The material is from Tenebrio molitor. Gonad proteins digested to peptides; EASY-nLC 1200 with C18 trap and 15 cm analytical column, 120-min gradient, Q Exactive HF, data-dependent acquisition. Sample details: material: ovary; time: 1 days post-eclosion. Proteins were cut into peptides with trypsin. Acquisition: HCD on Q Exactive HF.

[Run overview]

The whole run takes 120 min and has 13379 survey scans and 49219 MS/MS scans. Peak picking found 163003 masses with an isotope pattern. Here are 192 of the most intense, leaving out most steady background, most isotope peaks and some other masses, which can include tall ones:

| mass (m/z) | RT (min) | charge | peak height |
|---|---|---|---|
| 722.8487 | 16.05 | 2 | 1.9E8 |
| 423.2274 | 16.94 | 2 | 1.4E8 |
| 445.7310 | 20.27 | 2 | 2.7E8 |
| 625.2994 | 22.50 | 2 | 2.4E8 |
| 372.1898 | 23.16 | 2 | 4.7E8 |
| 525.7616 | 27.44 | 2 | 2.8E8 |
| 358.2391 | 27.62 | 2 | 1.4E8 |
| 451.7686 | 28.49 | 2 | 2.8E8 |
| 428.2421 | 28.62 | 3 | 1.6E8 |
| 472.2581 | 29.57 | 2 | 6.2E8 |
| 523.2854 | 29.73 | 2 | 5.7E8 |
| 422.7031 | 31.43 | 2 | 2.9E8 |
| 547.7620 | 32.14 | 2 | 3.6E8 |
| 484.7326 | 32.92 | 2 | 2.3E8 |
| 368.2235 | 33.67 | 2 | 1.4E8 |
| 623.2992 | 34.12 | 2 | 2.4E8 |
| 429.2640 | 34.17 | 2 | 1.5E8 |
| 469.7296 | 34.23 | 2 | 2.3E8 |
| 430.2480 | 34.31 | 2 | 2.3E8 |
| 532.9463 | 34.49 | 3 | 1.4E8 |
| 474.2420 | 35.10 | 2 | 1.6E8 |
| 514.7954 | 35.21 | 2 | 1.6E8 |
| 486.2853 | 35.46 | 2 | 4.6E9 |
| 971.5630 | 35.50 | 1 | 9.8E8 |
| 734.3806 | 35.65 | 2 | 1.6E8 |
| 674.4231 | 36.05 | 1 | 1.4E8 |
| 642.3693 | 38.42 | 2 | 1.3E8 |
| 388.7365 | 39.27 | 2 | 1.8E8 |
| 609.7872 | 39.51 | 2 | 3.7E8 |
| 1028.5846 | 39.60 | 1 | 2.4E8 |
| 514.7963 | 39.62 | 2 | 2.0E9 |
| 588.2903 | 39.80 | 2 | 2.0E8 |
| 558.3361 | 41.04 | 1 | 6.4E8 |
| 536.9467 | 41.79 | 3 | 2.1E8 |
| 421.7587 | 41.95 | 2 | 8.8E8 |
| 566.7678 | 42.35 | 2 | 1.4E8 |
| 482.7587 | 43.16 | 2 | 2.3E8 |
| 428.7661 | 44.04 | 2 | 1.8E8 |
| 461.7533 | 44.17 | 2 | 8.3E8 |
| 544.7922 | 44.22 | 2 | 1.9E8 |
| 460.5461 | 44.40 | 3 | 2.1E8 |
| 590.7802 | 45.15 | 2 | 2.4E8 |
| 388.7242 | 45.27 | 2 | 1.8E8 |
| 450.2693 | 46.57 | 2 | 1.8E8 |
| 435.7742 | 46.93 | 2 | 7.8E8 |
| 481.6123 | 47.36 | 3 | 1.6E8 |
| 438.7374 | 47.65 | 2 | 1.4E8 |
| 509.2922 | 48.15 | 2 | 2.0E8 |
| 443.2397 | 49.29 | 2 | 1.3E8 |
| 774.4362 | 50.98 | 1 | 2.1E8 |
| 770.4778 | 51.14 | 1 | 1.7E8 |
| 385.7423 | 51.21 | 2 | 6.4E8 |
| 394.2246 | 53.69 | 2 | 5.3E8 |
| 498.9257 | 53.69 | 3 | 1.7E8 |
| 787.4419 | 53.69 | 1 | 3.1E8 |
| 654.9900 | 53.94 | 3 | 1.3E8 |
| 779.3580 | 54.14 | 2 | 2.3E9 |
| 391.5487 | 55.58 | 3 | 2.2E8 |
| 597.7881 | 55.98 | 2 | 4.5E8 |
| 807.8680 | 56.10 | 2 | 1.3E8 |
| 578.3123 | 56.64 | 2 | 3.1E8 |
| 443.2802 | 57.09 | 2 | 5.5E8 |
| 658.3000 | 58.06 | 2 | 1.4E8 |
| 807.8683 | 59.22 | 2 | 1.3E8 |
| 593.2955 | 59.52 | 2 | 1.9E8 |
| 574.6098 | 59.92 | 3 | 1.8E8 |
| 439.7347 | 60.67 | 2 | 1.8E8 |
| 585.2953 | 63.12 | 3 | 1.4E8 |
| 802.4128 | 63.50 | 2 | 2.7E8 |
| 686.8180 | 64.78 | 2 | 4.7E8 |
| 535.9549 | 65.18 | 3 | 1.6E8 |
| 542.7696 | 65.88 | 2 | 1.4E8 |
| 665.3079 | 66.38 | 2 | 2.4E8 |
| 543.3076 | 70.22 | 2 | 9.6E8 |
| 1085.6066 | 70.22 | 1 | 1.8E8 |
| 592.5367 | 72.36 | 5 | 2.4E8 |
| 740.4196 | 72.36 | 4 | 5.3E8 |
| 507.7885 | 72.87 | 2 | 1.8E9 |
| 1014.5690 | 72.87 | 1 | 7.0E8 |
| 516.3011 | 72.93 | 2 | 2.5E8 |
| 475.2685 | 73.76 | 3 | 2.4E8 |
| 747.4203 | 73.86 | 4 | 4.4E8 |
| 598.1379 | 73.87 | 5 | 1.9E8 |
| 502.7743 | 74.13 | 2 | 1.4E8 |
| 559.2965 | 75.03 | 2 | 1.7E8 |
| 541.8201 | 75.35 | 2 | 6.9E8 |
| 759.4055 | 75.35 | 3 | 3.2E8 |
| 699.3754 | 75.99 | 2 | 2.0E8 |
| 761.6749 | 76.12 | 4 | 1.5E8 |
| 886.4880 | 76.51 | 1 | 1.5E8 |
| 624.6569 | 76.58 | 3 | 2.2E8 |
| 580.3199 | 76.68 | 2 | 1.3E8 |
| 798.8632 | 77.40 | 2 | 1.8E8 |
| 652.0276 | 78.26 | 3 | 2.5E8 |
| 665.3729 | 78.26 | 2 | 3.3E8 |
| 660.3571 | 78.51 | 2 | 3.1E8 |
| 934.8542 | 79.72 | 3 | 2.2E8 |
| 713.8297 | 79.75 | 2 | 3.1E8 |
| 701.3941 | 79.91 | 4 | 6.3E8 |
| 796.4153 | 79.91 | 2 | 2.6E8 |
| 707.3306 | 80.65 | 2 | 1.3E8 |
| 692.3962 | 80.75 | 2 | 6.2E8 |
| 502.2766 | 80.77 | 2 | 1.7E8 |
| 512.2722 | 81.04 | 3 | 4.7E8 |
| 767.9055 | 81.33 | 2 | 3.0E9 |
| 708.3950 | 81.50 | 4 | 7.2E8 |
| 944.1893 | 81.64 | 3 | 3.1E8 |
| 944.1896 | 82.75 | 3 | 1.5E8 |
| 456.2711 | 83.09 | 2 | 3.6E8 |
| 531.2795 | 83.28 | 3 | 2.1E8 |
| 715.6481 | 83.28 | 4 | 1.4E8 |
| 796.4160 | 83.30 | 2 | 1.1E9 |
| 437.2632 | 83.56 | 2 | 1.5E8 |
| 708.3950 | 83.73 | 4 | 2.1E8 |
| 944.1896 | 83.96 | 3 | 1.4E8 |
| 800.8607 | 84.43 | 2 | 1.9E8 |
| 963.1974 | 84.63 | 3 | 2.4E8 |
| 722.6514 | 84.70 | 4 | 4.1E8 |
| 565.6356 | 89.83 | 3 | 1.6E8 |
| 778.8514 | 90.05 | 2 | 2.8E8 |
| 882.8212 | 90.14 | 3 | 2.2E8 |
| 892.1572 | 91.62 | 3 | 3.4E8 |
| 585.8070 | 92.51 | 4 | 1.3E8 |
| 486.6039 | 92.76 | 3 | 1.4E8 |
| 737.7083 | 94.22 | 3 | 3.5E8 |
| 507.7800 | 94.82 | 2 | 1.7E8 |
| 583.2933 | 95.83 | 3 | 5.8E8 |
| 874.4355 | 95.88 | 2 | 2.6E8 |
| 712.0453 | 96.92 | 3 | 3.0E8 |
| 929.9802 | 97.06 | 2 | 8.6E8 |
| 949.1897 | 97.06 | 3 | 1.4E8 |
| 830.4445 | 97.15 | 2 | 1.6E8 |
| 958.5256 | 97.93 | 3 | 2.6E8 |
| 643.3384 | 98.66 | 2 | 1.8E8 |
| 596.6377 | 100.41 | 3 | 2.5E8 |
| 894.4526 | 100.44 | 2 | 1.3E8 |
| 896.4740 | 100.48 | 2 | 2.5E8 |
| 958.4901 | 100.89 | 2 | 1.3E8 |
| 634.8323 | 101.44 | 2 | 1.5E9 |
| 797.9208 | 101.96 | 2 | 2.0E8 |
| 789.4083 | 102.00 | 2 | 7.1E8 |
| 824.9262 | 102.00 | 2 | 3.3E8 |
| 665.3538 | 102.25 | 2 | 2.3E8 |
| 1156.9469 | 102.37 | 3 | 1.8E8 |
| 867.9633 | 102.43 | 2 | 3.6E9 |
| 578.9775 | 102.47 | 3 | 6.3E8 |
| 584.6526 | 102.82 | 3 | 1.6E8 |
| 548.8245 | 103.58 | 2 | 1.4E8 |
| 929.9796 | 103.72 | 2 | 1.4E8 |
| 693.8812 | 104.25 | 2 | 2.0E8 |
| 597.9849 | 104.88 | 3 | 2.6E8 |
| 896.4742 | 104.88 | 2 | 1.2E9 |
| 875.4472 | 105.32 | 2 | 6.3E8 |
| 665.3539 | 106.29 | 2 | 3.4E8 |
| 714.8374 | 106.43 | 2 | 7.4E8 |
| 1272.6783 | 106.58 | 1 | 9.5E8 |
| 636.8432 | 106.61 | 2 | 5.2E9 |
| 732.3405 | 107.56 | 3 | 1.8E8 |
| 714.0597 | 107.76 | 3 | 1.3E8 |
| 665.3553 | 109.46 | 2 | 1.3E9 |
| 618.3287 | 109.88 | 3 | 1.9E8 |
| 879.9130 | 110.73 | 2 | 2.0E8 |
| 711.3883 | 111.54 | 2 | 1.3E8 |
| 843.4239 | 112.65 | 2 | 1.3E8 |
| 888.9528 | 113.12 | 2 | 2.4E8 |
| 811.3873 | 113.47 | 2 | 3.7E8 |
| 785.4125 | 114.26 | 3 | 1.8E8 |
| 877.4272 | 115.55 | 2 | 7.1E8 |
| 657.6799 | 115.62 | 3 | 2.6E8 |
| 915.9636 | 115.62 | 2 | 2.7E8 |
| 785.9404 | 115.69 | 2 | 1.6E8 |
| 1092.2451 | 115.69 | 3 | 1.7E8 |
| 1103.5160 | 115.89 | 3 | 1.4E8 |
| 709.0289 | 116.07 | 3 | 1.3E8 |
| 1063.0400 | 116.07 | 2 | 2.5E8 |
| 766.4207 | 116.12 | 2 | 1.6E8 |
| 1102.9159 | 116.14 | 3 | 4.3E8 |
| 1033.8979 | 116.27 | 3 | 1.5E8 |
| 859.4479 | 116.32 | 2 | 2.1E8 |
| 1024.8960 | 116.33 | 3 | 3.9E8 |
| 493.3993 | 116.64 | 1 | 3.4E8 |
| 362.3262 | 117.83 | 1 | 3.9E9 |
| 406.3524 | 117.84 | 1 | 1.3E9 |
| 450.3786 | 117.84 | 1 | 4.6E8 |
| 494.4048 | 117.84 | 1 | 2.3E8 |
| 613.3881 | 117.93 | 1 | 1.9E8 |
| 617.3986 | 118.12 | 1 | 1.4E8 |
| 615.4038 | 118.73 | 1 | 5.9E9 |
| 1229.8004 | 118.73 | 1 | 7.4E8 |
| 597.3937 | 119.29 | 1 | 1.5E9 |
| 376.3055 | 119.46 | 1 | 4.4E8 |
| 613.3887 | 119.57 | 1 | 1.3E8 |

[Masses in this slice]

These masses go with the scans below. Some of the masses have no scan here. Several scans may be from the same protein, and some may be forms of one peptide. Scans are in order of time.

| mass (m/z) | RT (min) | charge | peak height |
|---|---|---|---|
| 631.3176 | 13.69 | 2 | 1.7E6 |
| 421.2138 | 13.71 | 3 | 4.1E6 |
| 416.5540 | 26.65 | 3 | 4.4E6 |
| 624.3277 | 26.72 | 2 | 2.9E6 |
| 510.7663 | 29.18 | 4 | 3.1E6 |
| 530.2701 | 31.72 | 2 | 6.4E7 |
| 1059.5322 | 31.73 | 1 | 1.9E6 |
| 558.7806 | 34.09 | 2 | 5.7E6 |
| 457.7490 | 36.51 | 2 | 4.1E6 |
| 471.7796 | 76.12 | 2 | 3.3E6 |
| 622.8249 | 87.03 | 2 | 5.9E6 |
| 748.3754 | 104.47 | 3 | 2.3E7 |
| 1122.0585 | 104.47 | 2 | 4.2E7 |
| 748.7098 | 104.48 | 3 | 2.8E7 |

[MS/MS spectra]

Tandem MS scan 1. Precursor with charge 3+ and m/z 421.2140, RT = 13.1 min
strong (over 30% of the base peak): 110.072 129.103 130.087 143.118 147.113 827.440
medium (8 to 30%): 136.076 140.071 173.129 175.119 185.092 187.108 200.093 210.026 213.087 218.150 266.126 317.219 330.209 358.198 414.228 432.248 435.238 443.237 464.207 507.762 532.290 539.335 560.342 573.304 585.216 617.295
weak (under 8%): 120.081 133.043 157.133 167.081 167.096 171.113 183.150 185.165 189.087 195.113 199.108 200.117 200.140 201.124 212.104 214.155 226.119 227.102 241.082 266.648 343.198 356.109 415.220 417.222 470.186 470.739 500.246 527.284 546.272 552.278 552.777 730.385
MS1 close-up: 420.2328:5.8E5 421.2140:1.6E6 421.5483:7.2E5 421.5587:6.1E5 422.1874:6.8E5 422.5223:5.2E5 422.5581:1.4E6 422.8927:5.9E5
Fragment ions: 147.113 -> y1 +K, 218.150 -> y2 +A, 317.219 -> y3 +V, 432.248 -> y4 +D, 560.342 -> y5 +K, 330.209 -> y6^2 +V, 129.103 -> y1-H2O, 130.087 -> y1-NH3, 200.140 -> y2-H2O, 201.124 -> y2-NH3, 415.220 -> y4-NH3, 443.237 -> y8-H2O^2, 507.762 -> y9-H2O^2, 212.104 -> b2-H2O, 213.087 -> b2-NH3, 470.186 -> b4-H2O, 585.216 -> b5-H2O, 464.207 -> b8-H2O^2, 343.198 -> DVK internal
Potential peptides:
1) QTEEDVKDVAK (almost certain, 99%)
Protein: Uncharacterized protein (GEV33_001392, A0A8J6HV40)

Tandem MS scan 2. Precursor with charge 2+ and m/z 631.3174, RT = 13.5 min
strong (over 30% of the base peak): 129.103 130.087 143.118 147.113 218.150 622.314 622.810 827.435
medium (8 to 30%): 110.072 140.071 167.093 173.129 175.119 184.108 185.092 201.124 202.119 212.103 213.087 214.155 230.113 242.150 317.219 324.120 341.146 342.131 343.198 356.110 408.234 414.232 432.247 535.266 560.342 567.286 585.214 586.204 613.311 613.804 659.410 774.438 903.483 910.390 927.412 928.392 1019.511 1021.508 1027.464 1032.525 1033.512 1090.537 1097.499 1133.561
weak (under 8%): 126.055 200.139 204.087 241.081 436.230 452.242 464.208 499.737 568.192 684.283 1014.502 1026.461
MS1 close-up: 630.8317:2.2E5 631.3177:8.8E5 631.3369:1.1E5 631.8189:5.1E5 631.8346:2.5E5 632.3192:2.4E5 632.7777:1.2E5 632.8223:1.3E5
Same neutral mass as scan 1, at another charge and at about the same time. Recurring here: scan 1's y1, y2, y3, y4 and y5.
Fragment ions: 147.113 -> y1 +K, 218.150 -> y2 +A, 317.219 -> y3 +V, 432.247 -> y4 +D, 560.342 -> y5 +K, 659.410 -> y6 +V, 774.438 -> y7 +D, 903.483 -> y8 +E, 452.242 -> y8^2, 1032.525 -> y9 +E, 1133.561 -> y10 +T, 567.286 -> y10^2, 230.113 -> b2 +QT, 129.103 -> y1-H2O, 130.087 -> y1-NH3, 200.139 -> y2-H2O, 201.124 -> y2-NH3, 414.232 -> y4-H2O, 1014.502 -> y9-H2O, 212.103 -> b2-H2O, 213.087 -> b2-NH3, 341.146 -> b3-H2O, 342.131 -> b3-NH3, 585.214 -> b5-H2O, 586.204 -> b5-NH3, 684.283 -> b6-H2O, 927.412 -> b8-H2O, 928.392 -> b8-NH3, 464.208 -> b8-H2O^2, 1027.464 -> b9-NH3, 202.119 -> a2, 622.314 -> parent-H2O^2, 622.810 -> parent-NH3^2, 343.198 -> DVK internal
Potential peptides:
1) QTEEDVKDVAK (almost certain, 99%)
Protein: Uncharacterized protein (GEV33_001392, A0A8J6HV40)

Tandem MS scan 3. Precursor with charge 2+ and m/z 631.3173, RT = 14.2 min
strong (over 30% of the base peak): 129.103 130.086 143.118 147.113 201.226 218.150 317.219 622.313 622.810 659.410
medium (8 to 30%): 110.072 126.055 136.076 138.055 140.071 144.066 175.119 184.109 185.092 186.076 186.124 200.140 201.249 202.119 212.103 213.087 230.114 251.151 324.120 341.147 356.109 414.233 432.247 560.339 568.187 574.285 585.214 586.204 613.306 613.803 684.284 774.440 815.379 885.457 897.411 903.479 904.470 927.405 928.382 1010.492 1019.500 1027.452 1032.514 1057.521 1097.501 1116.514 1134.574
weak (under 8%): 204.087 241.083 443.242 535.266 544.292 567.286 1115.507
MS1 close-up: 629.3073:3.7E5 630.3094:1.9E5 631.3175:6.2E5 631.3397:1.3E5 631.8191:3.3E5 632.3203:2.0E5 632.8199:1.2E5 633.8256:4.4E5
The same neutral mass as scan 1, in a different charge state. Shared peaks include scan 1's y1, y2, y3, y4 and y5.
Fragment ions: 147.113 -> y1 +K, 218.150 -> y2 +A, 317.219 -> y3 +V, 432.247 -> y4 +D, 560.339 -> y5 +K, 659.410 -> y6 +V, 774.440 -> y7 +D, 903.479 -> y8 +E, 1032.514 -> y9 +E, 567.286 -> y10^2 +T, 230.114 -> b2 +QT, 1115.507 -> b10, 129.103 -> y1-H2O, 130.086 -> y1-NH3, 200.140 -> y2-H2O, 414.233 -> y4-H2O, 885.457 -> y8-H2O, 443.242 -> y8-H2O^2, 212.103 -> b2-H2O, 213.087 -> b2-NH3, 341.147 -> b3-H2O, 585.214 -> b5-H2O, 586.204 -> b5-NH3, 684.284 -> b6-H2O, 927.405 -> b8-H2O, 928.382 -> b8-NH3, 1027.452 -> b9-NH3, 1097.501 -> b10-H2O, 202.119 -> a2, 622.313 -> parent-H2O^2, 622.810 -> parent-NH3^2, 1116.514 -> b10 13C
Potential peptides:
1) QTEEDVKDVAK (almost certain, 99%)
Protein: Uncharacterized protein (GEV33_001392, A0A8J6HV40)

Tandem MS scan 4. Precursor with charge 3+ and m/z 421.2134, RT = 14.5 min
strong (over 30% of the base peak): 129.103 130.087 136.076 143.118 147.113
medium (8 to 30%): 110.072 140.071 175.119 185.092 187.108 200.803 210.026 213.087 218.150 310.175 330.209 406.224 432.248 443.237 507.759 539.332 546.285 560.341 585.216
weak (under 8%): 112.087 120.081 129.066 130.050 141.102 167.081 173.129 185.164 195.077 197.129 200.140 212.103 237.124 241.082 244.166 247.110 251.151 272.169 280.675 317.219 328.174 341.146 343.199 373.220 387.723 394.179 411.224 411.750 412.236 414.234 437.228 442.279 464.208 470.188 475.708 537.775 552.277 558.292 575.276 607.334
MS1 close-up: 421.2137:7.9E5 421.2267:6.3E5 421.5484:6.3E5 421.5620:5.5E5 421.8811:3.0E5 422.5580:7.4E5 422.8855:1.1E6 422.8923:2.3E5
Same neutral mass as scan 3, in a different charge state and at about the same time. Shared peaks include that scan's y1, y2, y3, y4 and y5.
Fragment ions: 147.113 -> y1 +K, 218.150 -> y2 +A, 317.219 -> y3 +V, 432.248 -> y4 +D, 560.341 -> y5 +K, 280.675 -> y5^2, 330.209 -> y6^2 +V, 387.723 -> y7^2 +D, 129.103 -> y1-H2O, 130.087 -> y1-NH3, 200.140 -> y2-H2O, 414.234 -> y4-H2O, 443.237 -> y8-H2O^2, 507.759 -> y9-H2O^2, 212.103 -> b2-H2O, 213.087 -> b2-NH3, 341.146 -> b3-H2O, 470.188 -> b4-H2O, 585.216 -> b5-H2O, 464.208 -> b8-H2O^2, 343.199 -> DVK internal
Potential peptides:
1) QTEEDVKDVAK (almost certain, 99%)
Protein: Uncharacterized protein (GEV33_001392, A0A8J6HV40)

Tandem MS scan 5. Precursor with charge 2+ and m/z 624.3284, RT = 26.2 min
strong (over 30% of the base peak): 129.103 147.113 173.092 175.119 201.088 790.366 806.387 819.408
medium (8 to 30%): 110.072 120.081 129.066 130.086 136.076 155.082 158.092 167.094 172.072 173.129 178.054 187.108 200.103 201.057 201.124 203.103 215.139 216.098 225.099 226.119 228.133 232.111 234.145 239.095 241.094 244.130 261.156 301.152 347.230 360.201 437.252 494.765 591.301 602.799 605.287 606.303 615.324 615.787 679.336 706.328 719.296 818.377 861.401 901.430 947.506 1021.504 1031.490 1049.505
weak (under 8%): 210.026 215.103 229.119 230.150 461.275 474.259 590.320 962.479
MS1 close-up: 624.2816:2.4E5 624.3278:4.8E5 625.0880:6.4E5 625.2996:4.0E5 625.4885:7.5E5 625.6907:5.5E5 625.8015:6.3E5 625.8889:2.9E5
Fragment ions: 147.113 -> y1 +K, 234.145 -> y2 +S, 347.230 -> y3 +L, 591.301 -> y5 +ED, 706.328 -> y6 +D, 819.408 -> y7 +L, 947.506 -> y8 +K, 474.259 -> y8^2, 129.066 -> b2 +GA, 200.103 -> b3 +A, 301.152 -> b4 +T, 901.430 -> b9, 129.103 -> y1-H2O, 130.086 -> y1-NH3, 615.324 -> parent-H2O^2, 226.119 -> AAT-H2O internal, 244.130 -> AAT internal
Potential peptides:
1) GAATKLDEDLSK (almost certain, 99%)
Protein: Uncharacterized protein (GEV33_001392, A0A8J6HV40)
Another precursor seems to contribute: AESGVSEESLNK/2 at m/z 625.30, with 201.088 -> b2, 261.156 -> y2, 461.275 -> y4, 590.320 -> y5, 806.387 -> y7, 962.479 -> y9

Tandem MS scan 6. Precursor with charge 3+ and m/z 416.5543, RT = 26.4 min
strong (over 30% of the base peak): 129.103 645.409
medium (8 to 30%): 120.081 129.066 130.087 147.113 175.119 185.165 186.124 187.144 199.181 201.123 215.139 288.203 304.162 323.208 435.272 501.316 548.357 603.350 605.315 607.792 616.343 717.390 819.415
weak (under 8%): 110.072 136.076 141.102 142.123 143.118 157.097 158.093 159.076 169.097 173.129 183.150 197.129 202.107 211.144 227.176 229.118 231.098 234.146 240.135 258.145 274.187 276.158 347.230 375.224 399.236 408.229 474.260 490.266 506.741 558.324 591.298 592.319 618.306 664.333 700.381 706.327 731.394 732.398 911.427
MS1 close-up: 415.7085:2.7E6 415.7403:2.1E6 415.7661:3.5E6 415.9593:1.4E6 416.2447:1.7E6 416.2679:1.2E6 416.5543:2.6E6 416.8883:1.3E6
The same neutral mass as scan 5, in a different charge state and at about the same time. The peaks in common include scan 5's b2, y1, y2, y3, y5, y6, y7 and y8^2.
Fragment ions: 147.113 -> y1 +K, 234.146 -> y2 +S, 347.230 -> y3 +L, 591.298 -> y5 +ED, 706.327 -> y6 +D, 819.415 -> y7 +L, 474.260 -> y8^2 +K, 129.066 -> b2 +GA, 129.103 -> y1-H2O, 130.087 -> y1-NH3
Potential peptides:
1) GAATKLDEDLSK (highly likely, 90%)
Protein: Uncharacterized protein (GEV33_001392, A0A8J6HV40)

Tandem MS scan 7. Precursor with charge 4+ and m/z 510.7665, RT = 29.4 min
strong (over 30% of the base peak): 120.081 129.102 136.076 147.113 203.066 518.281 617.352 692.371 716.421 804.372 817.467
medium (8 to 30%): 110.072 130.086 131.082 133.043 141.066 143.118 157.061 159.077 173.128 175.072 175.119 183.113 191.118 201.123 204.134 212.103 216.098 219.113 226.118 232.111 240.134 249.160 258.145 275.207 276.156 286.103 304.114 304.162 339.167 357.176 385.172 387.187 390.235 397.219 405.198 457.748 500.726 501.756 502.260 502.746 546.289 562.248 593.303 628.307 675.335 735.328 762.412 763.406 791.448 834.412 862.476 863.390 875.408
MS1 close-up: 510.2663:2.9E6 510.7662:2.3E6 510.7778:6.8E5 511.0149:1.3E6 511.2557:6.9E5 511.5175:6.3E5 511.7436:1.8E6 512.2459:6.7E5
Fragment ions: 147.113 -> y1 +K, 275.207 -> y2 +K, 390.235 -> y3 +D, 763.406 -> y14^2, 159.077 -> b2 +TG, 129.102 -> y1-H2O, 130.086 -> y1-NH3, 141.066 -> b2-H2O, 131.082 -> a2, 110.072 -> Imm-H
Potential peptides:
1) TGENIDNKLHETGAAVDKK (more likely than not, 75%)
2) none of these (less likely, 25%)
Protein: Uncharacterized protein (GEV33_001392, A0A8J6HV40), if the peptide is right

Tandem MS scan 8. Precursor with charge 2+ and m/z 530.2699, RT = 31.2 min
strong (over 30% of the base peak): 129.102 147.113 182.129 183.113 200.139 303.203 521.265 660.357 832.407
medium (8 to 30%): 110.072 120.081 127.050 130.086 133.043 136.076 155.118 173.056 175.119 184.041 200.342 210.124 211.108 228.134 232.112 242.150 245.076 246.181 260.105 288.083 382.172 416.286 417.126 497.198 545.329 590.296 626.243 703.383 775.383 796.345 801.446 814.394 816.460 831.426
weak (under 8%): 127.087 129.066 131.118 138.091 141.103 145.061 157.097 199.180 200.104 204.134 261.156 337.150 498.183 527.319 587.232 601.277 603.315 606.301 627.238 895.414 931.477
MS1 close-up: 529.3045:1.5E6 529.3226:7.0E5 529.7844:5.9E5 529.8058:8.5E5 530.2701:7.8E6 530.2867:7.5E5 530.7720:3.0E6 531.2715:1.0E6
Fragment ions: 147.113 -> y1 +K, 246.181 -> y2 +V, 303.203 -> y3 +G, 416.286 -> y4 +I, 545.329 -> y5 +E, 660.357 -> y6 +D, 775.383 -> y7 +D, 832.407 -> y8 +G, 931.477 -> y9 +V, 228.134 -> b2 +QV, 129.102 -> y1-H2O, 130.086 -> y1-NH3, 527.319 -> y5-H2O, 814.394 -> y8-H2O, 210.124 -> b2-H2O, 211.108 -> b2-NH3, 382.172 -> b4-H2O, 497.198 -> b5-H2O, 498.183 -> b5-NH3, 626.243 -> b6-H2O, 796.345 -> b8-H2O, 895.414 -> b9-H2O, 200.139 -> a2, 521.265 -> parent-H2O^2, 145.061 -> GD-CO internal, 157.097 -> VG internal, 173.056 -> GD internal, 245.076 -> DE internal, 288.083 -> GDD internal, 417.126 -> GDDE internal
Potential peptides:
1) QVGDDEIGVK (almost certain, 99%)
Protein: Vitellogenin domain-containing protein (GEV33_012923, A0A8J6H863)

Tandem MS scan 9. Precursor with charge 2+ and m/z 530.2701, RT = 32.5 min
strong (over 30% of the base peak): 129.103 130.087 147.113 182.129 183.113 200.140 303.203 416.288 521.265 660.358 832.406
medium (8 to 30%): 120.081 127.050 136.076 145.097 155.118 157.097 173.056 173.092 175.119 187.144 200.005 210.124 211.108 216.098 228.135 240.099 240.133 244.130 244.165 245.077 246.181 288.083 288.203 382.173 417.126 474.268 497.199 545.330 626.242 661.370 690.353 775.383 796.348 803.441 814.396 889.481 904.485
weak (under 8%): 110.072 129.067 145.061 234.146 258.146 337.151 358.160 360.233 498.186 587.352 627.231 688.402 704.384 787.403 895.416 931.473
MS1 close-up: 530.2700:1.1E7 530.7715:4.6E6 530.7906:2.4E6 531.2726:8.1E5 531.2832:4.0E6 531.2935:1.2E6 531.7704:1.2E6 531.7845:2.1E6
The same precursor as scan 8. Recurring here: scan 8's y2, y3, y4, y5, y6, y7, y8 and y9.
Fragment ions: 147.113 -> y1 +K, 246.181 -> y2 +V, 303.203 -> y3 +G, 416.288 -> y4 +I, 545.330 -> y5 +E, 660.358 -> y6 +D, 775.383 -> y7 +D, 832.406 -> y8 +G, 931.473 -> y9 +V, 228.135 -> b2 +QV, 129.103 -> y1-H2O, 130.087 -> y1-NH3, 814.396 -> y8-H2O, 210.124 -> b2-H2O, 211.108 -> b2-NH3, 382.173 -> b4-H2O, 497.199 -> b5-H2O, 498.186 -> b5-NH3, 626.242 -> b6-H2O, 627.231 -> b6-NH3, 796.348 -> b8-H2O, 895.416 -> b9-H2O, 200.140 -> a2, 521.265 -> parent-H2O^2, 145.061 -> GD-CO internal, 157.097 -> VG internal, 173.056 -> GD internal, 245.077 -> DE internal, 288.083 -> GDD internal, 358.160 -> DEI internal, 417.126 -> GDDE internal
Potential peptides:
1) QVGDDEIGVK (almost certain, 99%)
Protein: Vitellogenin domain-containing protein (GEV33_012923, A0A8J6H863)

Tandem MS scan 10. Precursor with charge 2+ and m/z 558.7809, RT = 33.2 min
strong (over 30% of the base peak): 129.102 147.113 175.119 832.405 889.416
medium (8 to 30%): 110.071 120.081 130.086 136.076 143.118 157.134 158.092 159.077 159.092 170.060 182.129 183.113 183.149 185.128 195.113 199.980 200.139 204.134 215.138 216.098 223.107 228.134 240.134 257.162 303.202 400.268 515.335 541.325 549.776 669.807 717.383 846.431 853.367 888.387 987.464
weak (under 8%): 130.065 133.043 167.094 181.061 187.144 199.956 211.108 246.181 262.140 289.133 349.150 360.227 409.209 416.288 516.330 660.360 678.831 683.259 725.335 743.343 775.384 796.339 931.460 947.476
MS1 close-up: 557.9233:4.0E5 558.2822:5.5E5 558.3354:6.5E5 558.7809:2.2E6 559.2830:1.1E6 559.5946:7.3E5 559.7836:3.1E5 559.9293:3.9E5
Compared with scan 9, the neutral mass is about 57.02 Da heavier. Recurring here: that scan's y1, y2, y3, y4, y6, y7 and y8.
Fragment ions: 147.113 -> y1 +K, 246.181 -> y2 +V, 303.202 -> y3 +G, 416.288 -> y4 +I, 660.360 -> y6 +DE, 775.384 -> y7 +D, 832.405 -> y8 +G, 129.102 -> y1-H2O, 130.086 -> y1-NH3, 683.259 -> b6-H2O, 853.367 -> b8-H2O, 158.092 -> a1, 257.162 -> a2, 549.776 -> parent-H2O^2
Potential peptides:
1) [Carbamidomethyl]-QVGDDEIGVK (about even, 55%)
2) QVGDDE[Carbamidomethyl]IGVK (less likely, 10%)
3) QVGDD[Carbamidomethyl]EIGVK (less likely, 5%)
4) none of these (less likely, 30%)
The peaks do not settle the modification site.
Protein: Vitellogenin domain-containing protein (GEV33_012923, A0A8J6H863), if the peptide is right

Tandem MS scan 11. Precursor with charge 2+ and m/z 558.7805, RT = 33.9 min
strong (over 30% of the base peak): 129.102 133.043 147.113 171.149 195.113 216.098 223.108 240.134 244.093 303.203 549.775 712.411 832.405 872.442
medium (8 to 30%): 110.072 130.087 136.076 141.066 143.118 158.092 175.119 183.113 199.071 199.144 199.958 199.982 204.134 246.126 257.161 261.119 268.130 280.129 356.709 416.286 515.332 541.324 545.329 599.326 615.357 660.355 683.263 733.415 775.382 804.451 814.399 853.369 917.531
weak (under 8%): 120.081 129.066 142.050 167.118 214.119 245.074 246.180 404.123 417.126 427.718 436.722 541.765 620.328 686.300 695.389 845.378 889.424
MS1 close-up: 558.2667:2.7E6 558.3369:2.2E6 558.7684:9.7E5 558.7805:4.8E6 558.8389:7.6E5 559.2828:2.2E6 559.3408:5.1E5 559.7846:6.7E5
Relative to scan 9, this peptide measures about 57.02 Da heavier. The peaks in common include scan 9's y1, y2, y3, y4, y5, y6, y7 and y8.
Fragment ions: 147.113 -> y1 +K, 246.180 -> y2 +V, 303.203 -> y3 +G, 416.286 -> y4 +I, 545.329 -> y5 +E, 660.355 -> y6 +D, 775.382 -> y7 +D, 832.405 -> y8 +G, 129.102 -> y1-H2O, 130.087 -> y1-NH3, 814.399 -> y8-H2O, 268.130 -> b2-NH3, 683.263 -> b6-H2O, 853.369 -> b8-H2O, 158.092 -> a1, 257.161 -> a2, 549.775 -> parent-H2O^2, 417.126 -> GDDE internal
Potential peptides:
1) [Carbamidomethyl]-QVGDDEIGVK (more likely than not, 70%)
2) none of these (less likely, 30%)
Protein: Vitellogenin domain-containing protein (GEV33_012923, A0A8J6H863), if the peptide is right

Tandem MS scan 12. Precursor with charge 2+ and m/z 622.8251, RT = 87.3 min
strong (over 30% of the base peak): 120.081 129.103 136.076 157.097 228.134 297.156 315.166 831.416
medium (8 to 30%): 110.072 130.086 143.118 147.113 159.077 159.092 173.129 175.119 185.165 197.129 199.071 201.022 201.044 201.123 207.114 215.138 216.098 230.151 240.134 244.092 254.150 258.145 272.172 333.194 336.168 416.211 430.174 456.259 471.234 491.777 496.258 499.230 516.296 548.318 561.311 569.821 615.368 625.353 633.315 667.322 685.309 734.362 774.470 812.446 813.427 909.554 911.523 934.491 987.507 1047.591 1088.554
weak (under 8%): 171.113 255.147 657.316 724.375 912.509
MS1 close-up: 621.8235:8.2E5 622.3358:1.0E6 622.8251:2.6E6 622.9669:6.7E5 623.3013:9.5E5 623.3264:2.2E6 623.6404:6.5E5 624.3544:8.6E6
Fragment ions: 147.113 -> y1 +K, 333.194 -> y2 +W, 496.258 -> y3 +Y, 633.315 -> y4 +H, 734.362 -> y5 +T, 831.416 -> y6 +P, 416.211 -> y6^2, 987.507 -> y8 +GV, 1088.554 -> y9 +T, 157.097 -> b1 +[Carbamyl]-L, 258.145 -> b2 +T, 315.166 -> b3 +G, 130.086 -> y1-NH3, 240.134 -> b2-H2O, 297.156 -> b3-H2O, 129.103 -> a1, 230.151 -> a2, 159.077 -> TG internal, 197.129 -> VP internal, 254.150 -> GVP internal, 336.168 -> PTH internal, 499.230 -> PTHY internal, 685.309 -> PTHYW internal, 110.072 -> Imm-H, 136.076 -> Imm-Y, 159.092 -> Imm-W
Potential peptides:
1) [Carbamyl]-LTGVPTHYWK (highly likely, 90%)
Protein: Vitellogenin domain-containing protein (GEV33_012923, A0A8J6H863)

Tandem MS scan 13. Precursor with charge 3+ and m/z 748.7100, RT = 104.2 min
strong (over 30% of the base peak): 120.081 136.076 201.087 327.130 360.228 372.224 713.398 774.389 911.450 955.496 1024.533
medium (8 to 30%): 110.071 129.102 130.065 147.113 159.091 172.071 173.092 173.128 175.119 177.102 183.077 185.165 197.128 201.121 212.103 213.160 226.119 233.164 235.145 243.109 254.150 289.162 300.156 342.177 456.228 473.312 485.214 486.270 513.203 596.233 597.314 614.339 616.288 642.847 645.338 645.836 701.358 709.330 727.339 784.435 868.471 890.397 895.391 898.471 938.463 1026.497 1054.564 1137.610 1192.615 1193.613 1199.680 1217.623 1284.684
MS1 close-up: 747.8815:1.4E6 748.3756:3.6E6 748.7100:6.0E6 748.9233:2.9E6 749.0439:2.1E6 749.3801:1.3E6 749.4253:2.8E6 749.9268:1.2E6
Fragment ions: 147.113 -> y1 +K, 372.224 -> y3 +PQ, 486.270 -> y4 +N, 713.398 -> y6 +VQ, 784.435 -> y7 +A, 898.471 -> y8 +N, 955.496 -> y9 +G, 1054.564 -> y10 +V, 1217.623 -> y11 +Y, 201.087 -> b2 +EA, 300.156 -> b3 +V, 1026.497 -> b9, 129.102 -> y1-H2O, 938.463 -> y9-NH3, 183.077 -> b2-H2O, 895.391 -> b8-H2O, 173.092 -> a2, 243.109 -> GNA internal, 327.130 -> PND internal, 342.177 -> VQN internal, 727.339 -> PNDWTL internal, 136.076 -> Imm-Y, 159.091 -> Imm-W
Potential peptides:
1) EAVPNDWTLYVGNAVQNPQK as its M+1 isotope (almost certain, 99%)
Protein: Vitellogenin domain-containing protein (GEV33_012923, A0A8J6H863)

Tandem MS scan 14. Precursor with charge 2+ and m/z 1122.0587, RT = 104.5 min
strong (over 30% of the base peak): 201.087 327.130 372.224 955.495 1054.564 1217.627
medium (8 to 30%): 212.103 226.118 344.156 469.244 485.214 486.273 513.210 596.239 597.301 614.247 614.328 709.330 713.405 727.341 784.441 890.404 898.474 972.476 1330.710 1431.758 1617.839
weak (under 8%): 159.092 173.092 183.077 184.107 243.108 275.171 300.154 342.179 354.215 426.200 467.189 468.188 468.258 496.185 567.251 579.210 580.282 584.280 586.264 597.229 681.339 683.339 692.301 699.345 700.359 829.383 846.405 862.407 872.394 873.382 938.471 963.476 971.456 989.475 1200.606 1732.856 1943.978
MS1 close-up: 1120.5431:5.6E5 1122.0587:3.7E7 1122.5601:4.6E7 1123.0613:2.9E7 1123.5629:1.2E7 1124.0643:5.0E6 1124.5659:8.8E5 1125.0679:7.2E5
Fragment ions: 275.171 -> y2 +QK, 372.224 -> y3 +P, 614.328 -> y5 +QN, 898.474 -> y8 +NAV, 955.495 -> y9 +G, 1054.564 -> y10 +V, 1217.627 -> y11 +Y, 1330.710 -> y12 +L, 1431.758 -> y13 +T, 1617.839 -> y14 +W, 1732.856 -> y15 +D, 1943.978 -> y17 +PN, 972.476 -> y17^2, 201.087 -> b2 +EA, 300.154 -> b3 +V, 354.215 -> y3-H2O, 468.258 -> y4-H2O, 469.244 -> y4-NH3, 597.301 -> y5-NH3, 938.471 -> y9-NH3, 1200.606 -> y11-NH3, 963.476 -> y17-H2O^2, 183.077 -> b2-H2O, 173.092 -> a2, 184.107 -> PN-CO internal, 212.103 -> PN internal, 226.118 -> PQ internal, 243.108 -> QN internal, 327.130 -> PND internal, 342.179 -> VQN internal, 426.200 -> VPND internal, 513.210 -> PNDW internal, 727.341 -> PNDWTL internal, 159.092 -> Imm-W
Potential peptides:
1) EAVPNDWTLYVGNAVQNPQK (almost certain, 99%)
Protein: Vitellogenin domain-containing protein (GEV33_012923, A0A8J6H863)

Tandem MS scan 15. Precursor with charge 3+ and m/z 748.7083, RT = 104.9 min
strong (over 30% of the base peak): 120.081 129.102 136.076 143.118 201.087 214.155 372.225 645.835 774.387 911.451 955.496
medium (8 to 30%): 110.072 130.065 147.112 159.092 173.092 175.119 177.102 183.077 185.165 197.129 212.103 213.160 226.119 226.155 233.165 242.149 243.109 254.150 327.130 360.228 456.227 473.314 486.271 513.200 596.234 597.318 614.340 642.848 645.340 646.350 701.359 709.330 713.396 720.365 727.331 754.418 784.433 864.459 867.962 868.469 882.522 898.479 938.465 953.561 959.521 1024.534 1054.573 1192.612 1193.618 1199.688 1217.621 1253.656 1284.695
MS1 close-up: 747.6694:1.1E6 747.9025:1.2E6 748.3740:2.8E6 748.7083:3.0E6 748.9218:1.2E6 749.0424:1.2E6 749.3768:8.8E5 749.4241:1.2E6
Fragment ions: 147.112 -> y1 +K, 372.225 -> y3 +PQ, 486.271 -> y4 +N, 713.396 -> y6 +VQ, 784.433 -> y7 +A, 898.479 -> y8 +N, 955.496 -> y9 +G, 1054.573 -> y10 +V, 1217.621 -> y11 +Y, 201.087 -> b2 +EA, 129.102 -> y1-H2O, 938.465 -> y9-NH3, 183.077 -> b2-H2O, 173.092 -> a2, 243.109 -> GNA internal, 327.130 -> PND internal, 136.076 -> Imm-Y, 159.092 -> Imm-W
Potential peptides:
1) EAVPNDWTLYVGNAVQNPQK as its M+1 isotope (almost certain, 98%)
Protein: Vitellogenin domain-containing protein (GEV33_012923, A0A8J6H863)

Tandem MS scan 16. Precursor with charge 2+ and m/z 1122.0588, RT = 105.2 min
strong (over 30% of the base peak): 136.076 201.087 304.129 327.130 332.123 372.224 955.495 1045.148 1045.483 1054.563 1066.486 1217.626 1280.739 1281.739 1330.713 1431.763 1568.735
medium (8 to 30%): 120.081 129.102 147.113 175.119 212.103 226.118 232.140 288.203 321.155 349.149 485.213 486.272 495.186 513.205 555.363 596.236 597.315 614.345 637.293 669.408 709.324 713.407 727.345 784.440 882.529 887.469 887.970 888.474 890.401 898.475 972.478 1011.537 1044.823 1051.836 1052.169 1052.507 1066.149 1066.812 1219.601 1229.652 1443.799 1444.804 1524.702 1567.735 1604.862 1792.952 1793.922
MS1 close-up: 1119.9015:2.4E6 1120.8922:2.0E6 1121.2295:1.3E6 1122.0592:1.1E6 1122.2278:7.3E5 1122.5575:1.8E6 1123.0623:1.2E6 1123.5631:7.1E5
Same precursor as scan 14. Shared peaks include that scan's y3, y8, y9, y10, y11, y12, y13 and y17^2.
Fragment ions: 147.113 -> y1 +K, 372.224 -> y3 +PQ, 486.272 -> y4 +N, 784.440 -> y7 +AVQ, 898.475 -> y8 +N, 955.495 -> y9 +G, 1054.563 -> y10 +V, 1217.626 -> y11 +Y, 1330.713 -> y12 +L, 1431.763 -> y13 +T, 972.478 -> y17^2, 201.087 -> b2 +EA, 129.102 -> y1-H2O, 327.130 -> PND internal, 727.345 -> PNDWTL internal, 136.076 -> Imm-Y
Potential peptides:
1) EAVPNDWTLYVGNAVQNPQK (almost certain, 99%)
Protein: Vitellogenin domain-containing protein (GEV33_012923, A0A8J6H863)

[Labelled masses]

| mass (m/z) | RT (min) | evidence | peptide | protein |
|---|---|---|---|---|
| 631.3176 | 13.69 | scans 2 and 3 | QTEEDVKDVAK | Uncharacterized protein (A0A8J6HV40) |
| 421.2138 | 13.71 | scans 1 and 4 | QTEEDVKDVAK | Uncharacterized protein (A0A8J6HV40) |
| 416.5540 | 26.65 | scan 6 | GAATKLDEDLSK | Uncharacterized protein (A0A8J6HV40) |
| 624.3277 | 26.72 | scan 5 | GAATKLDEDLSK | Uncharacterized protein (A0A8J6HV40) |
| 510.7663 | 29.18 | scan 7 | TGENIDNKLHETGAAVDKK (uncertain) | Uncharacterized protein (A0A8J6HV40), if the peptide is right |
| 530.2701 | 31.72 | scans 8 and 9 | QVGDDEIGVK | Vitellogenin domain-containing protein (A0A8J6H863) |
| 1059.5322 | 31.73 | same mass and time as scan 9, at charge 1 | QVGDDEIGVK | Vitellogenin domain-containing protein (A0A8J6H863) |
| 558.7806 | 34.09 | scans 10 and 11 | [Carbamidomethyl]-QVGDDEIGVK (uncertain) | Vitellogenin domain-containing protein (A0A8J6H863), if the peptide is right |
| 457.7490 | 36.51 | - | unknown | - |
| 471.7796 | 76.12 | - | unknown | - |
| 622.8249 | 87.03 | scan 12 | [Carbamyl]-LTGVPTHYWK | Vitellogenin domain-containing protein (A0A8J6H863) |
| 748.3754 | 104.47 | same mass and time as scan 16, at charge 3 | EAVPNDWTLYVGNAVQNPQK | Vitellogenin domain-containing protein (A0A8J6H863) |
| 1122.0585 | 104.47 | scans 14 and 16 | EAVPNDWTLYVGNAVQNPQK | Vitellogenin domain-containing protein (A0A8J6H863) |
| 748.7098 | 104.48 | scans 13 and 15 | EAVPNDWTLYVGNAVQNPQK as its M+1 isotope | Vitellogenin domain-containing protein (A0A8J6H863) |

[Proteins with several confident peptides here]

- Scans 1, 2, 3, 4, 5 and 6: 2 peptides of Uncharacterized protein (GEV33_001392, A0A8J6HV40). These scans cover residues 45-67 of its 141 residues. Scan 7 may belong here too.
- Scans 8, 9, 12, 13, 14, 15 and 16: 3 peptides of Vitellogenin domain-containing protein (GEV33_012923, A0A8J6H863). These scans cover residues 2682-2691, 2734-2753 and 2759-2768 of its 4800 residues. Scans 10 and 11 may belong here too.